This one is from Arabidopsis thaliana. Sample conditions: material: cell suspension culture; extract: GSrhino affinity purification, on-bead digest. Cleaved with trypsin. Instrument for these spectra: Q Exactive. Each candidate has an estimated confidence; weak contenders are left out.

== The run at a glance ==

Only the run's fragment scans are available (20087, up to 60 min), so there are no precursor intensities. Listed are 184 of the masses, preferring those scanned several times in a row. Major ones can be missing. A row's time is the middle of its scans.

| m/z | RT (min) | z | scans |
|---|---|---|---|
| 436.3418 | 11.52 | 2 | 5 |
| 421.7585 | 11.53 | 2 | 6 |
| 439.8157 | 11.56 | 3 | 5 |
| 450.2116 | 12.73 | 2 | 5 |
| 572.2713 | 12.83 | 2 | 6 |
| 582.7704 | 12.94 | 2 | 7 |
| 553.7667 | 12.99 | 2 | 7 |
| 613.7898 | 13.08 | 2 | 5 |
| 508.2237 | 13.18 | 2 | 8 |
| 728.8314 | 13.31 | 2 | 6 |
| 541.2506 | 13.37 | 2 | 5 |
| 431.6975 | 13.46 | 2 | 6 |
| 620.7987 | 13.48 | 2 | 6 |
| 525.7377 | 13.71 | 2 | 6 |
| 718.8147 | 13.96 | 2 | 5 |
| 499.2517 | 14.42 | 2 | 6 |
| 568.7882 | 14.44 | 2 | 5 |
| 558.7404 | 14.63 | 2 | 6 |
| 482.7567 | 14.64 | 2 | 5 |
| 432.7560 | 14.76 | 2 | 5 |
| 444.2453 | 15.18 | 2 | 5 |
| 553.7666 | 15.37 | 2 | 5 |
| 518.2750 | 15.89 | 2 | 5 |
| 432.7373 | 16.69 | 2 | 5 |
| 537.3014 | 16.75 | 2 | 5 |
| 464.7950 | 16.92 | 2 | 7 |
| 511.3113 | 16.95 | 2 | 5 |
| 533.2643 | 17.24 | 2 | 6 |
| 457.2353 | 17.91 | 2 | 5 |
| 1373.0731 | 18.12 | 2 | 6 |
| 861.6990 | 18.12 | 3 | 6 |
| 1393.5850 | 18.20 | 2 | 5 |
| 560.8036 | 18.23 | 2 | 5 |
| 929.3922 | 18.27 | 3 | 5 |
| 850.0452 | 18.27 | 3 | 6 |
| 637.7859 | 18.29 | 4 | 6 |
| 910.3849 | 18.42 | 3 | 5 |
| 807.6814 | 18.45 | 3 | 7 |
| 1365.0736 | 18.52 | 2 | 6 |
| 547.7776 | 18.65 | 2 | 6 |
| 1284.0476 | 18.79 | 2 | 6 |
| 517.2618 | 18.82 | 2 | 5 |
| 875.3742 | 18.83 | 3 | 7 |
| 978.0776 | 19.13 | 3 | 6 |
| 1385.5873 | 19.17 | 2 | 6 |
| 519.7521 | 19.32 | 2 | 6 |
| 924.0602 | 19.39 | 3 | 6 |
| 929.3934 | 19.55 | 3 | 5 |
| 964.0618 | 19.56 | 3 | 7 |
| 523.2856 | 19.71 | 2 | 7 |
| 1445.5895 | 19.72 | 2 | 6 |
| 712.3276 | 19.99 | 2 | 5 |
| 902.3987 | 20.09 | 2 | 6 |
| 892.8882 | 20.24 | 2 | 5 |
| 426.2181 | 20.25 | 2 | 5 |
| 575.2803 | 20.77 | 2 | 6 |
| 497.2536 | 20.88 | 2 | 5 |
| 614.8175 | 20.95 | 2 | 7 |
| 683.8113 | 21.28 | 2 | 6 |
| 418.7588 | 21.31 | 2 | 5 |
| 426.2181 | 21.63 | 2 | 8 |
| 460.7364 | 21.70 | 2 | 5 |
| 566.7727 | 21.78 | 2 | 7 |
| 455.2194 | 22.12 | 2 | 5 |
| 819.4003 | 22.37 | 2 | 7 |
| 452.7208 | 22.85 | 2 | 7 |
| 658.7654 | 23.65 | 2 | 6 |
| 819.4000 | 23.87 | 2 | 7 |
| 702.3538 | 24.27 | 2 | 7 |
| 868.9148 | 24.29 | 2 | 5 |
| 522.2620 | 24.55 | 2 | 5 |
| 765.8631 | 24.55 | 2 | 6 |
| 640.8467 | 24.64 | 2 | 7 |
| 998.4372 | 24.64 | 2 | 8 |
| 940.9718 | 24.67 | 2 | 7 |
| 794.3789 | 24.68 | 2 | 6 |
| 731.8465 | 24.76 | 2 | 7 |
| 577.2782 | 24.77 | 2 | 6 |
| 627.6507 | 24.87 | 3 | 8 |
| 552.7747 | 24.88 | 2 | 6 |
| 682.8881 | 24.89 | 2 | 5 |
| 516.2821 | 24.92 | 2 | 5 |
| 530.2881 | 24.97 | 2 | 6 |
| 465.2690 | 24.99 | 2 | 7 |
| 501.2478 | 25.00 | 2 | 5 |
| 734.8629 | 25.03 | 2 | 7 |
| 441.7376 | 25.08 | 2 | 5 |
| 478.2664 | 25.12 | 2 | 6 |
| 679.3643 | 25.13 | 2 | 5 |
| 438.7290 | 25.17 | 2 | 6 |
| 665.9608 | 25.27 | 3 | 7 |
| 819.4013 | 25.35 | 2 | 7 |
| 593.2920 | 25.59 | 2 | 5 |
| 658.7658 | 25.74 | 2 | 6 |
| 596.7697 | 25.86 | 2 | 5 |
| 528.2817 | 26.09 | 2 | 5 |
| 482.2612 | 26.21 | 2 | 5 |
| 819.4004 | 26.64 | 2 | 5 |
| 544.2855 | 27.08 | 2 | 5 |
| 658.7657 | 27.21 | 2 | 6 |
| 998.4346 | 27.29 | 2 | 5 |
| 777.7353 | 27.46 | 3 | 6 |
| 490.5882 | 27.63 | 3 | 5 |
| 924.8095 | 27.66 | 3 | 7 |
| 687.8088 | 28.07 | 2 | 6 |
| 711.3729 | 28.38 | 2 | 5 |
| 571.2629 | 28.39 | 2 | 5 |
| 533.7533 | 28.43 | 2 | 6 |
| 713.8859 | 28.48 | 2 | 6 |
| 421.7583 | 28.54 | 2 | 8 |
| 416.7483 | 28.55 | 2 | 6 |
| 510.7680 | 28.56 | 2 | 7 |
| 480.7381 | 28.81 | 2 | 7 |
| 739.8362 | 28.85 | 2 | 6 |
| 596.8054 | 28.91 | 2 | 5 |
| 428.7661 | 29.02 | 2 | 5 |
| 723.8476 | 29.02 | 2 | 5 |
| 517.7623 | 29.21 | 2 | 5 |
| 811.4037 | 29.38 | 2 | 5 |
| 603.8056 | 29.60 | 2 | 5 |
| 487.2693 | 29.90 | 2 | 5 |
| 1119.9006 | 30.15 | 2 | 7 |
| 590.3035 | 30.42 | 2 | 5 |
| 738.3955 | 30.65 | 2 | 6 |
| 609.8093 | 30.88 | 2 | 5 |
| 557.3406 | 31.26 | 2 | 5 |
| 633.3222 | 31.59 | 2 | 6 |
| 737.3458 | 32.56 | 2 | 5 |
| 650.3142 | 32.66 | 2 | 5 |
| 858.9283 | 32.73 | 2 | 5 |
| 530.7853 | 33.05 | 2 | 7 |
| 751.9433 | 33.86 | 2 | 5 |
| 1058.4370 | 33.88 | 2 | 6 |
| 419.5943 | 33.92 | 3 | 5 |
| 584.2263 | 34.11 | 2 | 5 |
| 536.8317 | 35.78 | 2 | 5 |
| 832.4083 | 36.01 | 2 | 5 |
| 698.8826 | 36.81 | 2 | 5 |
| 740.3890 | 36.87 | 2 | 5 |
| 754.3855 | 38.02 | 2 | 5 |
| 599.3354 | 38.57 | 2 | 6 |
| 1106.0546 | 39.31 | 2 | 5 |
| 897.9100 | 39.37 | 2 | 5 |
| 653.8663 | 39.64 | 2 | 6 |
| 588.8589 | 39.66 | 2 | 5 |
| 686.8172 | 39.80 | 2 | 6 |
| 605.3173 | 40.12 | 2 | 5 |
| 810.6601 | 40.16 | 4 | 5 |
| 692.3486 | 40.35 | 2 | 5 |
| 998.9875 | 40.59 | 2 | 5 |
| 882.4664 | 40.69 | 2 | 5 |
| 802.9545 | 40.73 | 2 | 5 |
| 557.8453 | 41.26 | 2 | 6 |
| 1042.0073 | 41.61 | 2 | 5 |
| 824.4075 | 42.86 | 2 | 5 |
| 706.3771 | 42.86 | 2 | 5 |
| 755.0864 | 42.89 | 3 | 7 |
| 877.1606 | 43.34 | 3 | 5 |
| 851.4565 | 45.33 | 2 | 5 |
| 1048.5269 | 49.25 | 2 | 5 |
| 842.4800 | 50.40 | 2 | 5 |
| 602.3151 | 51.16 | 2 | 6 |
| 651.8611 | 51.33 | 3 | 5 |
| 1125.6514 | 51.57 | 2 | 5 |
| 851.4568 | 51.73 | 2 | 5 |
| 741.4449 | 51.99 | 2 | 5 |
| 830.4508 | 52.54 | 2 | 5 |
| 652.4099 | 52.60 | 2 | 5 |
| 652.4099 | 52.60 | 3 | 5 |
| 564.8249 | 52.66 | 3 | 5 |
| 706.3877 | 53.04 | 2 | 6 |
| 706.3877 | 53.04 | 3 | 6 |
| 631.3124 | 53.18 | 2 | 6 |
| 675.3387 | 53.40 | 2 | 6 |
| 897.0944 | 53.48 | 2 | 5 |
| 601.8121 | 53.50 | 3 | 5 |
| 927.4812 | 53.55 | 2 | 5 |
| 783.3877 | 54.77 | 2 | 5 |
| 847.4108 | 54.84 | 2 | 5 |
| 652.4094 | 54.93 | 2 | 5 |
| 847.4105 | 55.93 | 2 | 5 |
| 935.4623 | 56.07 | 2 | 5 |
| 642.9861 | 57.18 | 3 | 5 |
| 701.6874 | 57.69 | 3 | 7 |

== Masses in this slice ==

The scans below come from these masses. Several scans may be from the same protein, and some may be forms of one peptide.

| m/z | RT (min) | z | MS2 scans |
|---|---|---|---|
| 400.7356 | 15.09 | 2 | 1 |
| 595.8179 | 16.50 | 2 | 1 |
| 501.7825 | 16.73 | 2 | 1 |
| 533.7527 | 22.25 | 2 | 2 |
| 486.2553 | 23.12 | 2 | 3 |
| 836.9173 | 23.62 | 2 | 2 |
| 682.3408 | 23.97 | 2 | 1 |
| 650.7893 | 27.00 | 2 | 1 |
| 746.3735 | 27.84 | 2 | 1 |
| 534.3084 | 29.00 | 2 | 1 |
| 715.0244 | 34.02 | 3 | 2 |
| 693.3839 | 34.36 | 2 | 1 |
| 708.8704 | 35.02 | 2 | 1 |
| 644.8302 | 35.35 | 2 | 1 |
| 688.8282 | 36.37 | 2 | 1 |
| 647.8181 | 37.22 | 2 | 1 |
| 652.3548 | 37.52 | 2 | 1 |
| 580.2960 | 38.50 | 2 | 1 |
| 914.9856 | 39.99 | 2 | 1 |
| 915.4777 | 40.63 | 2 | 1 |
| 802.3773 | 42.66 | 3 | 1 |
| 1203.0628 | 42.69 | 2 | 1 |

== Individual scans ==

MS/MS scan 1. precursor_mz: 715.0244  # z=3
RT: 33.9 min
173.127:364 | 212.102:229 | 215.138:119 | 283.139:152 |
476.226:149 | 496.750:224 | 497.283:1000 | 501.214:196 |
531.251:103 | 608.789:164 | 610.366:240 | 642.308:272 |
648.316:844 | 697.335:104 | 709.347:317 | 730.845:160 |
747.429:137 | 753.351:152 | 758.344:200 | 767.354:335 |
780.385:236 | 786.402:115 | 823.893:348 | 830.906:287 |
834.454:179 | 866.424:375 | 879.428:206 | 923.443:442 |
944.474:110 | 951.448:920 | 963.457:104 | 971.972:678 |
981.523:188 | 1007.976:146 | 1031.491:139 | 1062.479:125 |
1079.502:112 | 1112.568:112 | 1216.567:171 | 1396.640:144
Annotation:
497.283: y4
610.366: y5
747.429: y6
834.454: y7
981.523: y8
1112.568: y9
786.402: y14^2+
879.428: y16^2+
1007.976: y18^2+
1031.491: b10
1396.640: b13
767.354: b14^2+
823.893: b15^2+
758.344: b14-H2O^2+
709.347: precursor-NH3^3+
Proposed peptide: KEQGEATTSVMFSHLPPQR 99%

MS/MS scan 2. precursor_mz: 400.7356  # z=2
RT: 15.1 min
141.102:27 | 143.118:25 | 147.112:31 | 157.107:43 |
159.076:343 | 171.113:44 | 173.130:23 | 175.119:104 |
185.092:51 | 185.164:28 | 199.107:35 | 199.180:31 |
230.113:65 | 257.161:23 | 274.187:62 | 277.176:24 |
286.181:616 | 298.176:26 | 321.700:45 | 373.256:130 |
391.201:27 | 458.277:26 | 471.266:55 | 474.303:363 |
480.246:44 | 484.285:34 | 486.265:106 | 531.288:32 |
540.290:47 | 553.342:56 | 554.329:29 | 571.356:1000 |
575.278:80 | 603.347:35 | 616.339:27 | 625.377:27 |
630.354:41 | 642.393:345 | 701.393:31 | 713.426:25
Annotation:
175.119: y1
274.187: y2
373.256: y3
474.303: y4
571.356: y5
286.181: y5^2+
642.393: y6
321.700: y6^2+
713.426: y7
159.076: b2
230.113: b3
157.107: y1-H2O
257.161: y2-NH3
553.342: y5-H2O
554.329: y5-NH3
277.176: y5-H2O^2+
171.113: int(PT-CO)
199.107: int(PT)
298.176: int(PTV)
Proposed peptide: SAAPTVVR 99%

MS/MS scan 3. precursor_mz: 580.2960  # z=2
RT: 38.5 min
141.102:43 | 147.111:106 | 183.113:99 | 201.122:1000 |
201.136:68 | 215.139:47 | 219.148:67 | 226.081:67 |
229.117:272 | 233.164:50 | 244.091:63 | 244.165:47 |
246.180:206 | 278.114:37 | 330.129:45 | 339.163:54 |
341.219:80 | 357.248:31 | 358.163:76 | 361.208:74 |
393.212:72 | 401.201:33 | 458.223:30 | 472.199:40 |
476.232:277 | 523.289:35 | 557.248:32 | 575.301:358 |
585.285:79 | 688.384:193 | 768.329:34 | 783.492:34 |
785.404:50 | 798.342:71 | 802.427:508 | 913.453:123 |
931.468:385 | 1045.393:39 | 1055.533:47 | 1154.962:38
Annotation:
147.111: y1
246.180: y2
361.208: y3
476.232: y4
575.301: y5
688.384: y6
802.427: y7
931.468: y8
229.117: b2
358.163: b3
472.199: b4
585.285: b5
458.223: y4-H2O
785.404: y7-NH3
913.453: y8-H2O
201.122: a2
226.081: int(EN-H2O)
244.091: int(EN)
330.129: int(VDD)
Proposed peptide: DLENLVDDVK 99%

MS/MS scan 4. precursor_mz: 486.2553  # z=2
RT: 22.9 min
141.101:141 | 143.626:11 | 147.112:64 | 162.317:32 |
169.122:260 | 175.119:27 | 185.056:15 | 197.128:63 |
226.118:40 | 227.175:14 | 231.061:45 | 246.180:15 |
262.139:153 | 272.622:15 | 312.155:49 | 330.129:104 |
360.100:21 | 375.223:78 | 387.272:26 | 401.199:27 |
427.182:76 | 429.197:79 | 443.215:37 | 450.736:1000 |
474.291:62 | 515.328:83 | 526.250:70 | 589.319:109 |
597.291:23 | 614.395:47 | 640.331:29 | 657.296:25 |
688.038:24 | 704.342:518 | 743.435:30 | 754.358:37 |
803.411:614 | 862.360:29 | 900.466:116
Annotation:
147.112: y1
262.139: y2
375.223: y3
474.291: y4
589.319: y5
704.342: y6
803.411: y7
900.466: y8
450.736: y8^2+
597.291: b6
141.101: a2
197.128: int(PV)
231.061: int(DD)
312.155: int(PVD)
330.129: int(VDD)
427.182: int(PVDD)
429.197: int(VDDV)
443.215: int(DDVI)
526.250: int(PVDDV)
Proposed peptide: APVDDVIDK 99%

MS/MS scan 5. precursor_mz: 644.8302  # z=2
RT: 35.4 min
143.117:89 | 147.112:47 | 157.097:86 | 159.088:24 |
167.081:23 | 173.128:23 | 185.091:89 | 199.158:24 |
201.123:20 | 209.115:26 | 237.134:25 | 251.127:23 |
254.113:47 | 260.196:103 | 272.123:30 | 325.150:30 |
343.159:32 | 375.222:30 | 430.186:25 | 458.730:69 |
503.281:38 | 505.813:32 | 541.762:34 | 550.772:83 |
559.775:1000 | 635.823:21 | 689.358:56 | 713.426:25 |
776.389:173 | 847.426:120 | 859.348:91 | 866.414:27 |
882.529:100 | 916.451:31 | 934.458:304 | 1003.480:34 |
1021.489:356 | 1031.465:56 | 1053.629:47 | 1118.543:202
Annotation:
147.112: y1
260.196: y2
375.222: y3
503.281: y4
689.358: y5
776.389: y6
847.426: y7
934.458: y8
1021.489: y9
1118.543: y10
559.775: y10^2+
916.451: y8-H2O
458.730: y8-H2O^2+
1003.480: y9-H2O
550.772: y10-H2O^2+
143.117: a2
635.823: precursor-H2O^2+
157.097: int(PS-CO)
167.081: int(PS-H2O)
185.091: int(PS)
254.113: int(PSS-H2O)
272.123: int(PSS)
343.159: int(PSSA)
Proposed peptide: GLPSSASWQDLK 99%

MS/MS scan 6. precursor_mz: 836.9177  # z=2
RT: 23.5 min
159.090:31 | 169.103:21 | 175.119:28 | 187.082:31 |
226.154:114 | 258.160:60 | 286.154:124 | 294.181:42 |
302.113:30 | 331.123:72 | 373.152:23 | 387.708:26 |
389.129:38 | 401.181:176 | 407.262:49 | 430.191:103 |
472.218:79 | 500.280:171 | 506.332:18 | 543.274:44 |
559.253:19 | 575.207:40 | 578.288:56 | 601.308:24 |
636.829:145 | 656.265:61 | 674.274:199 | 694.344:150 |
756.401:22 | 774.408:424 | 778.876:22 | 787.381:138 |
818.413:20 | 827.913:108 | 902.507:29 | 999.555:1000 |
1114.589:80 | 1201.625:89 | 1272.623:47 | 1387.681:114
Annotation:
175.119: y1
578.288: y6
774.408: y8
387.708: y8^2+
902.507: y9
999.555: y10
500.280: y10^2+
1114.589: y11
1201.625: y12
601.308: y12^2+
636.829: y13^2+
1387.681: y14
694.344: y14^2+
787.381: y15^2+
286.154: b2
401.181: b3
472.218: b4
559.253: b5
674.274: b6
756.401: y8-H2O
778.876: y15-NH3^2+
656.265: b6-H2O
258.160: a2
827.913: precursor-H2O^2+
226.154: int(PK)
302.113: int(WD)
373.152: int(WDA)
389.129: int(DASD)
159.090: Imm-W
Proposed peptide: VWDASDPKPVSASSAR 99%

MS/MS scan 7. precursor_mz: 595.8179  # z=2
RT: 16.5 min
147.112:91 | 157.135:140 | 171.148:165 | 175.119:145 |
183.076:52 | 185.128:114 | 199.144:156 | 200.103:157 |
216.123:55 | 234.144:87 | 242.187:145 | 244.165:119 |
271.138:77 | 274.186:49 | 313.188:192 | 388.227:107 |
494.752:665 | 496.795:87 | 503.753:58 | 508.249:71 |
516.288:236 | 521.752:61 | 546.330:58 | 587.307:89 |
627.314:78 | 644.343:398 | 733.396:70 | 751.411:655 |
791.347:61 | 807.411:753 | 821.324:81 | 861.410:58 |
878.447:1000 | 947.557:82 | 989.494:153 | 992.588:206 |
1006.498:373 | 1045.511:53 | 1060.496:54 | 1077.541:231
Annotation:
175.119: y1
274.186: y2
388.227: y3
516.288: y4
644.343: y5
807.411: y6
878.447: y7
1006.498: y8
503.753: y8^2+
1077.541: y9
185.128: b2
313.188: b3
627.314: y5-NH3
861.410: y7-NH3
989.494: y8-NH3
1060.496: y9-NH3
157.135: a2
587.307: precursor-NH3^2+
200.103: int(AQ)
271.138: int(AQA)
Proposed peptide: IAQAYQQNVR 99%

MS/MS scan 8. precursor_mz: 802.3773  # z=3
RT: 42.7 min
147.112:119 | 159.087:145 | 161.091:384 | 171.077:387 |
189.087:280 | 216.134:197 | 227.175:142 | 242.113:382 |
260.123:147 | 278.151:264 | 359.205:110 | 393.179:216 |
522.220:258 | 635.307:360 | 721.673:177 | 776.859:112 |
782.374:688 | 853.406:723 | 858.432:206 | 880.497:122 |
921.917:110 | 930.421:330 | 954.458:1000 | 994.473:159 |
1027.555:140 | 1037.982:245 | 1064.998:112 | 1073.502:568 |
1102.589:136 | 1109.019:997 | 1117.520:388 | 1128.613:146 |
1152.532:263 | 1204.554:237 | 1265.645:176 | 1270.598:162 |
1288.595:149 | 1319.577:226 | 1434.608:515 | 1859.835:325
Annotation:
147.112: y1
278.151: y2
393.179: y3
522.220: y4
635.307: y5
782.374: y6
853.406: y7
954.458: y8
1117.520: y9
1204.554: y10
1319.577: y11
1434.608: y12
1859.835: y16
930.421: y16^2+
994.473: y17^2+
1037.982: y18^2+
1073.502: y19^2+
1109.019: y20^2+
1152.532: y21^2+
189.087: b2
260.123: b3
858.432: b9
1288.595: b13
776.859: b15^2+
1064.998: y19-NH3^2+
171.077: b2-H2O
242.113: b3-H2O
1270.598: b13-H2O
161.091: a2
216.134: int(SK)
Proposed peptide: TSAASKPQSIDDSYTAFLEDMK 99%

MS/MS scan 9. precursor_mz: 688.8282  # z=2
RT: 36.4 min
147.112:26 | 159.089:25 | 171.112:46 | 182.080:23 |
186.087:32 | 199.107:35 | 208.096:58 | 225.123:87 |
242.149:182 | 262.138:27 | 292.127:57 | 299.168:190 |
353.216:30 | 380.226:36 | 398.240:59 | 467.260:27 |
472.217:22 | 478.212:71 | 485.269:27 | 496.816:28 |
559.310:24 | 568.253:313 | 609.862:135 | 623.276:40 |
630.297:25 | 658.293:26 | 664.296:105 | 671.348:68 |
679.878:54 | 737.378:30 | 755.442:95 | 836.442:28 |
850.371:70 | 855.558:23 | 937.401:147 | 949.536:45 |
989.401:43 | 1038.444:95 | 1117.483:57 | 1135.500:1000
Annotation:
147.112: y1
262.138: y2
478.212: y4
664.296: y5
850.371: y6
937.401: y7
1038.444: y8
1135.500: y9
568.253: y9^2+
242.149: b2
1117.483: y9-H2O
623.276: y10-H2O^2+
225.123: b2-NH3
171.112: int(PT-CO)
199.107: int(PT)
472.217: int(PTSW)
658.293: int(PTSWW)
159.089: Imm-W
Proposed peptide: LQPTSWWSEDK 99%

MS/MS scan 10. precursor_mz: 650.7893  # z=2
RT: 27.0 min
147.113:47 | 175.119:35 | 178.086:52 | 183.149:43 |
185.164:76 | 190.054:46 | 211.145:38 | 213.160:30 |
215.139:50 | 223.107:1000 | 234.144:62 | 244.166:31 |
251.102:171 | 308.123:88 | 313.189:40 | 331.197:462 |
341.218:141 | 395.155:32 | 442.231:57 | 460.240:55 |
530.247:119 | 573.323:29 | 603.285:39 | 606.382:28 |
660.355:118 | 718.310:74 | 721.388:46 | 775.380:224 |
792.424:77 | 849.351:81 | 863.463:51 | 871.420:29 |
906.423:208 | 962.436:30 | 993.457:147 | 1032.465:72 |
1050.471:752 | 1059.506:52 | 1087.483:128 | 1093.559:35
Annotation:
147.113: y1
234.144: y2
331.197: y3
460.240: y4
573.323: y5
660.355: y6
775.380: y7
906.423: y8
993.457: y9
1050.471: y10
251.102: b2
308.123: b3
395.155: b4
313.189: y3-H2O
442.231: y4-H2O
1032.465: y10-H2O
223.107: a2
Proposed peptide: SYGSMDSLEPSK 99%

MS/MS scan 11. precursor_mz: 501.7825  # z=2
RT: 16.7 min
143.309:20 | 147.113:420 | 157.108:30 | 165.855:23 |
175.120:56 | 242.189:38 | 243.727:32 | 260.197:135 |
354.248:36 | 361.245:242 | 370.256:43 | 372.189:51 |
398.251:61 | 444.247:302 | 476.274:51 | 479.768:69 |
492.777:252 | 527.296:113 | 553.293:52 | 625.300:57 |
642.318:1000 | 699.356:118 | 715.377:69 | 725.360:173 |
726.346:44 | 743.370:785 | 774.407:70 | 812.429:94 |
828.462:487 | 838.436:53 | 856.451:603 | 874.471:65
Annotation:
147.113: y1
260.197: y2
361.245: y3
476.274: y4
398.251: b3
527.296: b4
642.318: b5
743.370: b6
372.189: b6^2+
856.451: b7
242.189: y2-H2O
625.300: b5-NH3
725.360: b6-H2O
726.346: b6-NH3
838.436: b7-H2O
370.256: a3
715.377: a6
828.462: a7
492.777: precursor-H2O^2+
Proposed peptide: RQLEDTLK 99%

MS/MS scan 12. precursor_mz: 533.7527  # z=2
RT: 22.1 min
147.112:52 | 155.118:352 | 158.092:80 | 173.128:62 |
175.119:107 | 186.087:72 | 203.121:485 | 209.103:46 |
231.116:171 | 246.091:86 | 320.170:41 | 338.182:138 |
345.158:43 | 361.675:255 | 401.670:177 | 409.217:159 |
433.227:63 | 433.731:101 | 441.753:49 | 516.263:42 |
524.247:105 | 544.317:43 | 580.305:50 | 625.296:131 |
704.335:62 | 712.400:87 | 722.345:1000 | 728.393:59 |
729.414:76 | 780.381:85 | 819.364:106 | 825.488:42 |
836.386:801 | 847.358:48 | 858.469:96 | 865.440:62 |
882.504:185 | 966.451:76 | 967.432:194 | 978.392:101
Annotation:
175.119: y1
338.182: y2
409.217: y3
524.247: y4
625.296: y5
722.345: y6
361.675: y6^2+
836.386: y7
967.432: y8
231.116: b2
345.158: b3
158.092: y1-NH3
320.170: y2-H2O
704.335: y6-H2O
819.364: y7-NH3
203.121: a2
246.091: int(MN)
Proposed peptide: VMNPTDAYR 99%

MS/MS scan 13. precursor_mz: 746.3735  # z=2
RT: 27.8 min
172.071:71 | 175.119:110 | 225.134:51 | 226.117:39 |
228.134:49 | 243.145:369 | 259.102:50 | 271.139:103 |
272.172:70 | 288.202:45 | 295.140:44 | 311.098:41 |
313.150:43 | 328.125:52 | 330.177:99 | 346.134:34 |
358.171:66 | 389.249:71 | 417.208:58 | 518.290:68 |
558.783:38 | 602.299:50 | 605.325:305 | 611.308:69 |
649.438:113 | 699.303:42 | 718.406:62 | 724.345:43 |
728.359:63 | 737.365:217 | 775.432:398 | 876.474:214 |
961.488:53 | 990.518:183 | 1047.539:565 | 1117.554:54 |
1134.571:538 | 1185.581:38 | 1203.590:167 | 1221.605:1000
Annotation:
175.119: y1
288.202: y2
389.249: y3
518.290: y4
605.325: y5
718.406: y6
775.432: y7
876.474: y8
990.518: y9
1047.539: y10
1134.571: y11
1221.605: y12
611.308: y12^2+
172.071: b3
271.139: b4
358.171: b5
1117.554: y11-NH3
558.783: y11-H2O^2+
1203.590: y12-H2O
602.299: y12-H2O^2+
699.303: b9-H2O
243.145: a4
330.177: a5
737.365: precursor-H2O^2+
259.102: int(SGN)
346.134: int(SSGN)
Proposed peptide: GGGVSSGNTGLSETLR 99%

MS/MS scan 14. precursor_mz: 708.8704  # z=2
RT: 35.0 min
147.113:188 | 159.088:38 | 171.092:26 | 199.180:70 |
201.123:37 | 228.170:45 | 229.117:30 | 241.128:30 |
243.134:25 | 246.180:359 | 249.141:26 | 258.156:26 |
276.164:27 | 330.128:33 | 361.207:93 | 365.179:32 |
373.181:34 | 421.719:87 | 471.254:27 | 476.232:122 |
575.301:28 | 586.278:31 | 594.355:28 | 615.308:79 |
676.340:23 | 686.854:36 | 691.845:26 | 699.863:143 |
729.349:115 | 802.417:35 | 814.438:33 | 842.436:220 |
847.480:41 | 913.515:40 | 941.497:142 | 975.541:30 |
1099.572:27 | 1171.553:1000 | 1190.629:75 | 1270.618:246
Against scan 3, this peptide measures about 257.15 Da heavier. The peaks in common include that scan's y1, y2, y3, y4, y5 and y7. Moved by the same mass: scan 3's b3 to 615.308 (b5 here), b4 to 729.349 (b6 here), b5 to 842.436 (b7 here).
Annotation:
147.113: y1
246.180: y2
361.207: y3
476.232: y4
575.301: y5
802.417: y7
258.156: b2
373.181: b3
615.308: b5
729.349: b6
365.179: b6^2+
842.436: b7
421.719: b7^2+
941.497: b8
471.254: b8^2+
1171.553: b10
586.278: b10^2+
1270.618: b11
228.170: y2-H2O
241.128: b2-NH3
814.438: a7
699.863: precursor-H2O^2+
201.123: int(DL-CO)
229.117: int(DL)
243.134: int(LE)
330.128: int(VDD)
Proposed peptide: TRDLENLVDDVK 99%

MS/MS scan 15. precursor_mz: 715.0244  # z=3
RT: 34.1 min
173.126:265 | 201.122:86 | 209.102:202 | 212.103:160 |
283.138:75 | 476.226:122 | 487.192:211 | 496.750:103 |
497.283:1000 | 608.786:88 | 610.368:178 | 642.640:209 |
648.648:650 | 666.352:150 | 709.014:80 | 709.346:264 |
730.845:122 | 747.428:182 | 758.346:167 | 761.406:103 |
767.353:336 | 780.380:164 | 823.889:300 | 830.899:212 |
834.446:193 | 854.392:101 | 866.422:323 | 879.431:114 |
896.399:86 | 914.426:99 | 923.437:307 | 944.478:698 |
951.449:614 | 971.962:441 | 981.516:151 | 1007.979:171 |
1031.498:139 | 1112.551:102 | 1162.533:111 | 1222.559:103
Same precursor as scan 1 and at about the same time. The peaks in common include scan 1's y4, y5, y6, y7, y8, y9, y16^2+ and y18^2+.
Annotation:
497.283: y4
610.368: y5
747.428: y6
834.446: y7
981.516: y8
1112.551: y9
879.431: y16^2+
1007.979: y18^2+
1031.498: b10
1162.533: b11
767.353: b14^2+
823.889: b15^2+
914.426: b9-H2O
758.346: b14-H2O^2+
709.014: precursor-H2O^3+
709.346: precursor-NH3^3+
Proposed peptide: KEQGEATTSVMFSHLPPQR 90%

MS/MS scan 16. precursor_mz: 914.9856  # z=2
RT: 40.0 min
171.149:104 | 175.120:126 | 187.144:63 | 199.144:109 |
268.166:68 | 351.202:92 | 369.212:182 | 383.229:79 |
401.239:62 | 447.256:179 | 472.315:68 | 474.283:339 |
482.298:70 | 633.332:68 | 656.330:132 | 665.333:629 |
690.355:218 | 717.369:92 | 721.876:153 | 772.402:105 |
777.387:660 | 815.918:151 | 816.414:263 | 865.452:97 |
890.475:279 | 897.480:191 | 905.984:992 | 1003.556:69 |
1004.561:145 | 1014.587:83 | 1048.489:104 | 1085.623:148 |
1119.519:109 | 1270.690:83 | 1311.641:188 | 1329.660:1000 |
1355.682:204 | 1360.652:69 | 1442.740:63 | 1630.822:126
Annotation:
1014.587: y9
1085.623: y10
1270.690: y12
1355.682: b13
187.144: a2
905.984: precursor-H2O^2+
Proposed peptide: TLTENGQAVDLNVVLDK 90%

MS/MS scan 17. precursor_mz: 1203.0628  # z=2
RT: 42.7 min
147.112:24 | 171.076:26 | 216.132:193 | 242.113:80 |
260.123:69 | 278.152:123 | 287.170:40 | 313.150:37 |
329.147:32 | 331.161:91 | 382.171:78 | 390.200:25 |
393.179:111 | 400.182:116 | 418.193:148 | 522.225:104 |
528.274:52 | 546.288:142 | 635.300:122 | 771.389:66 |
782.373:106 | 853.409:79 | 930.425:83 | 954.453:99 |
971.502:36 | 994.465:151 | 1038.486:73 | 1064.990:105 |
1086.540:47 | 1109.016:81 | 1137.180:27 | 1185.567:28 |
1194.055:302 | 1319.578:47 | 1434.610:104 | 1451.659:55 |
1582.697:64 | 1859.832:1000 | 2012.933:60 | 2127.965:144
The same neutral mass as scan 8, in a different charge state and at about the same time. Shared peaks include that scan's y7, y8, y11, y12, y16, y16^2+, y17^2+ and y20^2+.
Annotation:
147.112: y1
278.152: y2
393.179: y3
522.225: y4
635.300: y5
782.373: y6
853.409: y7
954.453: y8
1319.578: y11
1434.610: y12
1859.832: y16
930.425: y16^2+
994.465: y17^2+
1109.016: y20^2+
260.123: b3
331.161: b4
418.193: b5
546.288: b6
771.389: b8
971.502: b10
1086.540: b11
1451.659: b14
2012.933: b19
2127.965: b20
1064.990: y19-NH3^2+
171.076: b2-H2O
242.113: b3-H2O
313.150: b4-H2O
400.182: b5-H2O
528.274: b6-H2O
1194.055: precursor-H2O^2+
216.132: int(SK)
287.170: int(ASK)
390.200: int(FLE)
Proposed peptide: TSAASKPQSIDDSYTAFLEDMK 99%

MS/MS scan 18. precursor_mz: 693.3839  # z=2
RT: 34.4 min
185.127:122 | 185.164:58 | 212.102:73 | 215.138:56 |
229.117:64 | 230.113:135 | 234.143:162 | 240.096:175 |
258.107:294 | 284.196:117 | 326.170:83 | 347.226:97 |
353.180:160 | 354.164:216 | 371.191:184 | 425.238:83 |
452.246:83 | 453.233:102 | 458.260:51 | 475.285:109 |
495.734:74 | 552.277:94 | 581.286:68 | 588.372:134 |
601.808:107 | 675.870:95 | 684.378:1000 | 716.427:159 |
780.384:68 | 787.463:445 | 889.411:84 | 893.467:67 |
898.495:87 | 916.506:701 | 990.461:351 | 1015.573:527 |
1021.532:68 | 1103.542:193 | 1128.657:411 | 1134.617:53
Annotation:
234.143: y2
347.226: y3
475.285: y4
588.372: y5
716.427: y6
787.463: y7
916.506: y8
1015.573: y9
1128.657: y10
258.107: b2
371.191: b3
458.260: y4-NH3
898.495: y8-H2O
240.096: b2-H2O
353.180: b3-H2O
354.164: b3-NH3
452.246: b4-H2O
453.233: b4-NH3
581.286: b5-H2O
780.384: b7-H2O
893.467: b8-H2O
1021.532: b9-H2O
1134.617: b10-H2O
230.113: a2
684.378: precursor-H2O^2+
229.117: int(VE)
Proposed peptide: QEIVEAQLQLSK 99%
Probably mixed in: LAVITTDHFVDR (2+), giving b2 185.127, b3 284.196, y7 889.411, y8 990.461, y9 1103.542

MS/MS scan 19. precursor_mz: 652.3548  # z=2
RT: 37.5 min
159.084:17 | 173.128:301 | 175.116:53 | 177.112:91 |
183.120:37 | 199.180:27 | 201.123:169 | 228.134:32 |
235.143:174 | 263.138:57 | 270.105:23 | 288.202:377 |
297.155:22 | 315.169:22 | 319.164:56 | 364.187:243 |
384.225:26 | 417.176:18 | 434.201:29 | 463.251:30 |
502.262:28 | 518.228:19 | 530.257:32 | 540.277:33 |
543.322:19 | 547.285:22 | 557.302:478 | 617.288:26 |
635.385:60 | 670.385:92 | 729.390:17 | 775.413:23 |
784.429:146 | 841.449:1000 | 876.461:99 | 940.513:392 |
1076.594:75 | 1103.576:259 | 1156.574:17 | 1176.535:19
Annotation:
175.116: y1
288.202: y2
557.302: y5
670.385: y6
784.429: y7
841.449: y8
940.513: y9
1103.576: y10
201.123: b2
364.187: b3
463.251: b4
540.277: y5-NH3
502.262: b5-H2O
617.288: b6-NH3
729.390: b7-H2O
173.128: a2
228.134: int(NL)
235.143: int(YV-CO)
263.138: int(YV)
270.105: int(PGD)
384.225: int(VGNL)
434.201: int(YVGN)
Proposed peptide: SIYVGNLPGDIR 45% or TVYVGNLPGDIR 40%

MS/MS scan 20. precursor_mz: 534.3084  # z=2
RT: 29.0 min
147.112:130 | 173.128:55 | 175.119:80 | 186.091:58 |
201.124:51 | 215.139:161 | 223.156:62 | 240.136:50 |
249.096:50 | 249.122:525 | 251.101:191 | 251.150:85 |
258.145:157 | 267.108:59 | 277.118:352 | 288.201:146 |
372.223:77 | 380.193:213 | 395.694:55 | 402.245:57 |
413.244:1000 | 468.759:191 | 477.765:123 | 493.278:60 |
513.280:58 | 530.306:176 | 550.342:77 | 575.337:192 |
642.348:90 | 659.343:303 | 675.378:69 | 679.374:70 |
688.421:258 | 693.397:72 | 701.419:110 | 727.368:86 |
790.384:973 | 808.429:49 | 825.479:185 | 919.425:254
Annotation:
147.112: y1
575.337: y5
688.421: y6
825.479: y7
413.244: y7^2+
477.765: y8^2+
380.193: b3
493.278: b4
693.397: b6
258.145: y2-H2O
468.759: y8-H2O^2+
675.378: b6-H2O
215.139: a2
173.128: int(LS-CO)
201.124: int(LS)
223.156: int(HL-CO)
249.096: int(EH-H2O)
251.150: int(HL)
267.108: int(EH)
Proposed peptide: LEHLSLVEK 99%
Probably mixed in: FEMEQNLR (2+), giving y1 175.119, b2 277.118, y2 288.201, y3 402.245, y4 530.306, y5 659.343, y6 790.384, y7 919.425

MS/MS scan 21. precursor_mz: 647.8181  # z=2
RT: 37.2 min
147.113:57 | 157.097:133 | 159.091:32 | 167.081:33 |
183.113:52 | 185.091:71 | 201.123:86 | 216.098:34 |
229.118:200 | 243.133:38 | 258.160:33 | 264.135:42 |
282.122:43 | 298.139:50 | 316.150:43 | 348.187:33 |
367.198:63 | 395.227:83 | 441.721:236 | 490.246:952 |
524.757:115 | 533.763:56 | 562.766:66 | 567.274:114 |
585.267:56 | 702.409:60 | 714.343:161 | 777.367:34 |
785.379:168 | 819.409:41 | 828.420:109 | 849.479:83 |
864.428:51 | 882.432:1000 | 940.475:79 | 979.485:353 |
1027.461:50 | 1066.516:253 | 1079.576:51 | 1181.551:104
Annotation:
147.113: y1
395.227: y3
567.274: y5
714.343: y6
882.432: y8
441.721: y8^2+
979.485: y9
490.246: y9^2+
1066.516: y10
533.763: y10^2+
1181.551: y11
229.118: b2
316.150: b3
785.379: b8
864.428: y8-H2O
524.757: y10-H2O^2+
298.139: b3-H2O
201.123: a2
157.097: int(SP-CO)
167.081: int(SP-H2O)
185.091: int(SP)
585.267: int(PPAFGD)
Proposed peptide: LDSPPAFGDFTK 99%

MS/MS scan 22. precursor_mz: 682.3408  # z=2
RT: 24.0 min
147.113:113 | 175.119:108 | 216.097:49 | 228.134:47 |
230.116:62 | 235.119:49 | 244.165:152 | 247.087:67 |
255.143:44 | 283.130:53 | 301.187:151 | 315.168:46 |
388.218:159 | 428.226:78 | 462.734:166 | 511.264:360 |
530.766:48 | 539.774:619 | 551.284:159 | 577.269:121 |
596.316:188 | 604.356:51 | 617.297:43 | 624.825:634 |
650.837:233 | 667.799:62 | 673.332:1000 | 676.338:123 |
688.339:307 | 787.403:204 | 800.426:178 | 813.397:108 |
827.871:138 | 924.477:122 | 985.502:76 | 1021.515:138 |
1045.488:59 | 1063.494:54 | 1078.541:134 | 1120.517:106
Annotation:
147.113: y1
244.165: y2
301.187: y3
388.218: y4
551.284: y5
688.339: y6
787.403: y7
462.734: y8^2+
1021.515: y9
511.264: y9^2+
1078.541: y10
539.774: y10^2+
596.316: y11^2+
624.825: y12^2+
577.269: b6
676.338: b7
813.397: b8
1063.494: b10
1120.517: b11
530.766: y10-H2O^2+
1045.488: b10-H2O
673.332: precursor-H2O^2+
228.134: int(GIG)
235.119: int(PH)
Proposed peptide: N(deam)GIGPHVHYSGPK 50% or N(deam)GLGPHVHYSGPK 50%

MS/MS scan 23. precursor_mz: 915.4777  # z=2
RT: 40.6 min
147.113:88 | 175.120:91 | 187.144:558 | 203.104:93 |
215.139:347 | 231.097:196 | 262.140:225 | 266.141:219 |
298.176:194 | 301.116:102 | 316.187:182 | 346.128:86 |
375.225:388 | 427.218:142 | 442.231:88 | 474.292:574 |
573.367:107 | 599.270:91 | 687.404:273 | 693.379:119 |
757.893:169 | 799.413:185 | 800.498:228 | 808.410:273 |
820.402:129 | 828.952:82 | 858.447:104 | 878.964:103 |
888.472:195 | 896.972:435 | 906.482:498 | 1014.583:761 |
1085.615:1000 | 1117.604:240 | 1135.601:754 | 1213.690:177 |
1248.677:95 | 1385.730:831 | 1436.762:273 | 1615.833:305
Annotation:
147.113: y1
262.140: y2
375.225: y3
474.292: y4
573.367: y5
687.404: y6
800.498: y7
1014.583: y9
1085.615: y10
1213.690: y11
1385.730: y13
693.379: y13^2+
757.893: y14^2+
1615.833: y15
808.410: y15^2+
215.139: b2
316.187: b3
799.413: y15-H2O^2+
298.176: b3-H2O
427.218: b4-H2O
599.270: b6-H2O
187.144: a2
906.482: precursor-H2O^2+
203.104: int(TE-CO)
231.097: int(TE)
301.116: int(N(deam)GQ)
346.128: int(TEN(deam))
442.231: int(VDLN)
Proposed peptide: TLTEN(deam)GQAVDLNVVLDK 98%

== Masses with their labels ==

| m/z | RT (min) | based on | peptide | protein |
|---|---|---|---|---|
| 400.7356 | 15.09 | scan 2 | SAAPTVVR | ELF5 |
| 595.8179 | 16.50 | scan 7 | IAQAYQQNVR | F15O4.28 (Q9LQF7) |
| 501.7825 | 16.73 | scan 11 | RQLEDTLK | ELF5 |
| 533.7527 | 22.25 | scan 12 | VMNPTDAYR | ELF5 |
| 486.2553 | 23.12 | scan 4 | APVDDVIDK | AT5G14540 protein (B9DHK3) |
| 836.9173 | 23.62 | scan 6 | VWDASDPKPVSASSAR | AT5G14540 protein (B9DHK3) |
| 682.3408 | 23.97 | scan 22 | N(deam)GIGPHVHYSGPK (I or L uncertain) | F15O4.28 (Q9LQF7) |
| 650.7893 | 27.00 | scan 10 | SYGSMDSLEPSK | AT5G14540 protein (B9DHK3) |
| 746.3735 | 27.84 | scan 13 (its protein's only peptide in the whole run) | GGGVSSGNTGLSETLR | GRXS17 (rests on one peptide) |
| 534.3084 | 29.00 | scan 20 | LEHLSLVEK | a variant or close relative of F15O4.28 (Q9LQF7) |
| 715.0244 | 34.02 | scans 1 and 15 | KEQGEATTSVMFSHLPPQR | ELF5 |
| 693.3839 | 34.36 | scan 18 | QEIVEAQLQLSK | AT5G14540 protein (B9DHK3) |
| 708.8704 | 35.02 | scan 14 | TRDLENLVDDVK | AT5G14540 protein (B9DHK3) |
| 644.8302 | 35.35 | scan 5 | GLPSSASWQDLK | SR34 (or a close relative) |
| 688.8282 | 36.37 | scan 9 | LQPTSWWSEDK | Uncharacterized protein (A0A654F101) |
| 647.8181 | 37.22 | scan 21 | LDSPPAFGDFTK | Uncharacterized protein (A0A654F101) |
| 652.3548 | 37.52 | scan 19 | SIYVGNLPGDIR (only a guess) | - |
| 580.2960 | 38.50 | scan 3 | DLENLVDDVK | AT5G14540 protein (B9DHK3) |
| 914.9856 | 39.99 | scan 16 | TLTENGQAVDLNVVLDK | AT5G14540 protein (B9DHK3) |
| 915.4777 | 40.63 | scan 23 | TLTEN(deam)GQAVDLNVVLDK | AT5G14540 protein (B9DHK3) |
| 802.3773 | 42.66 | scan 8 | TSAASKPQSIDDSYTAFLEDMK | ELF5 |
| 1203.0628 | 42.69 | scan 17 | TSAASKPQSIDDSYTAFLEDMK | ELF5 |

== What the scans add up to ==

- Scans 1, 2, 8, 11, 12, 15 and 17: 5 peptides of Protein EARLY FLOWERING 5 (ELF5, Q9LV14). These scans cover residues 9-17, 73-80, 94-112, 425-432 and 492-513 of its 520 residues.
- Scans 3, 4, 6, 10, 14, 16, 18 and 23: 7 peptides of AT5G14540 protein (At5g14540, B9DHK3). These scans cover residues 85-112, 159-170, 205-216, 481-489 and 506-522 of its 547 residues.
- Scans 7, 20 and 22: 3 peptides of F15O4.28 (Q9LQF7) or of its close relatives.
- Scans 9 and 21: 2 peptides of Uncharacterized protein (AN1_LOCUS10671, A0A654F101). These scans cover residues 31-42 and 83-93 of its 120 residues.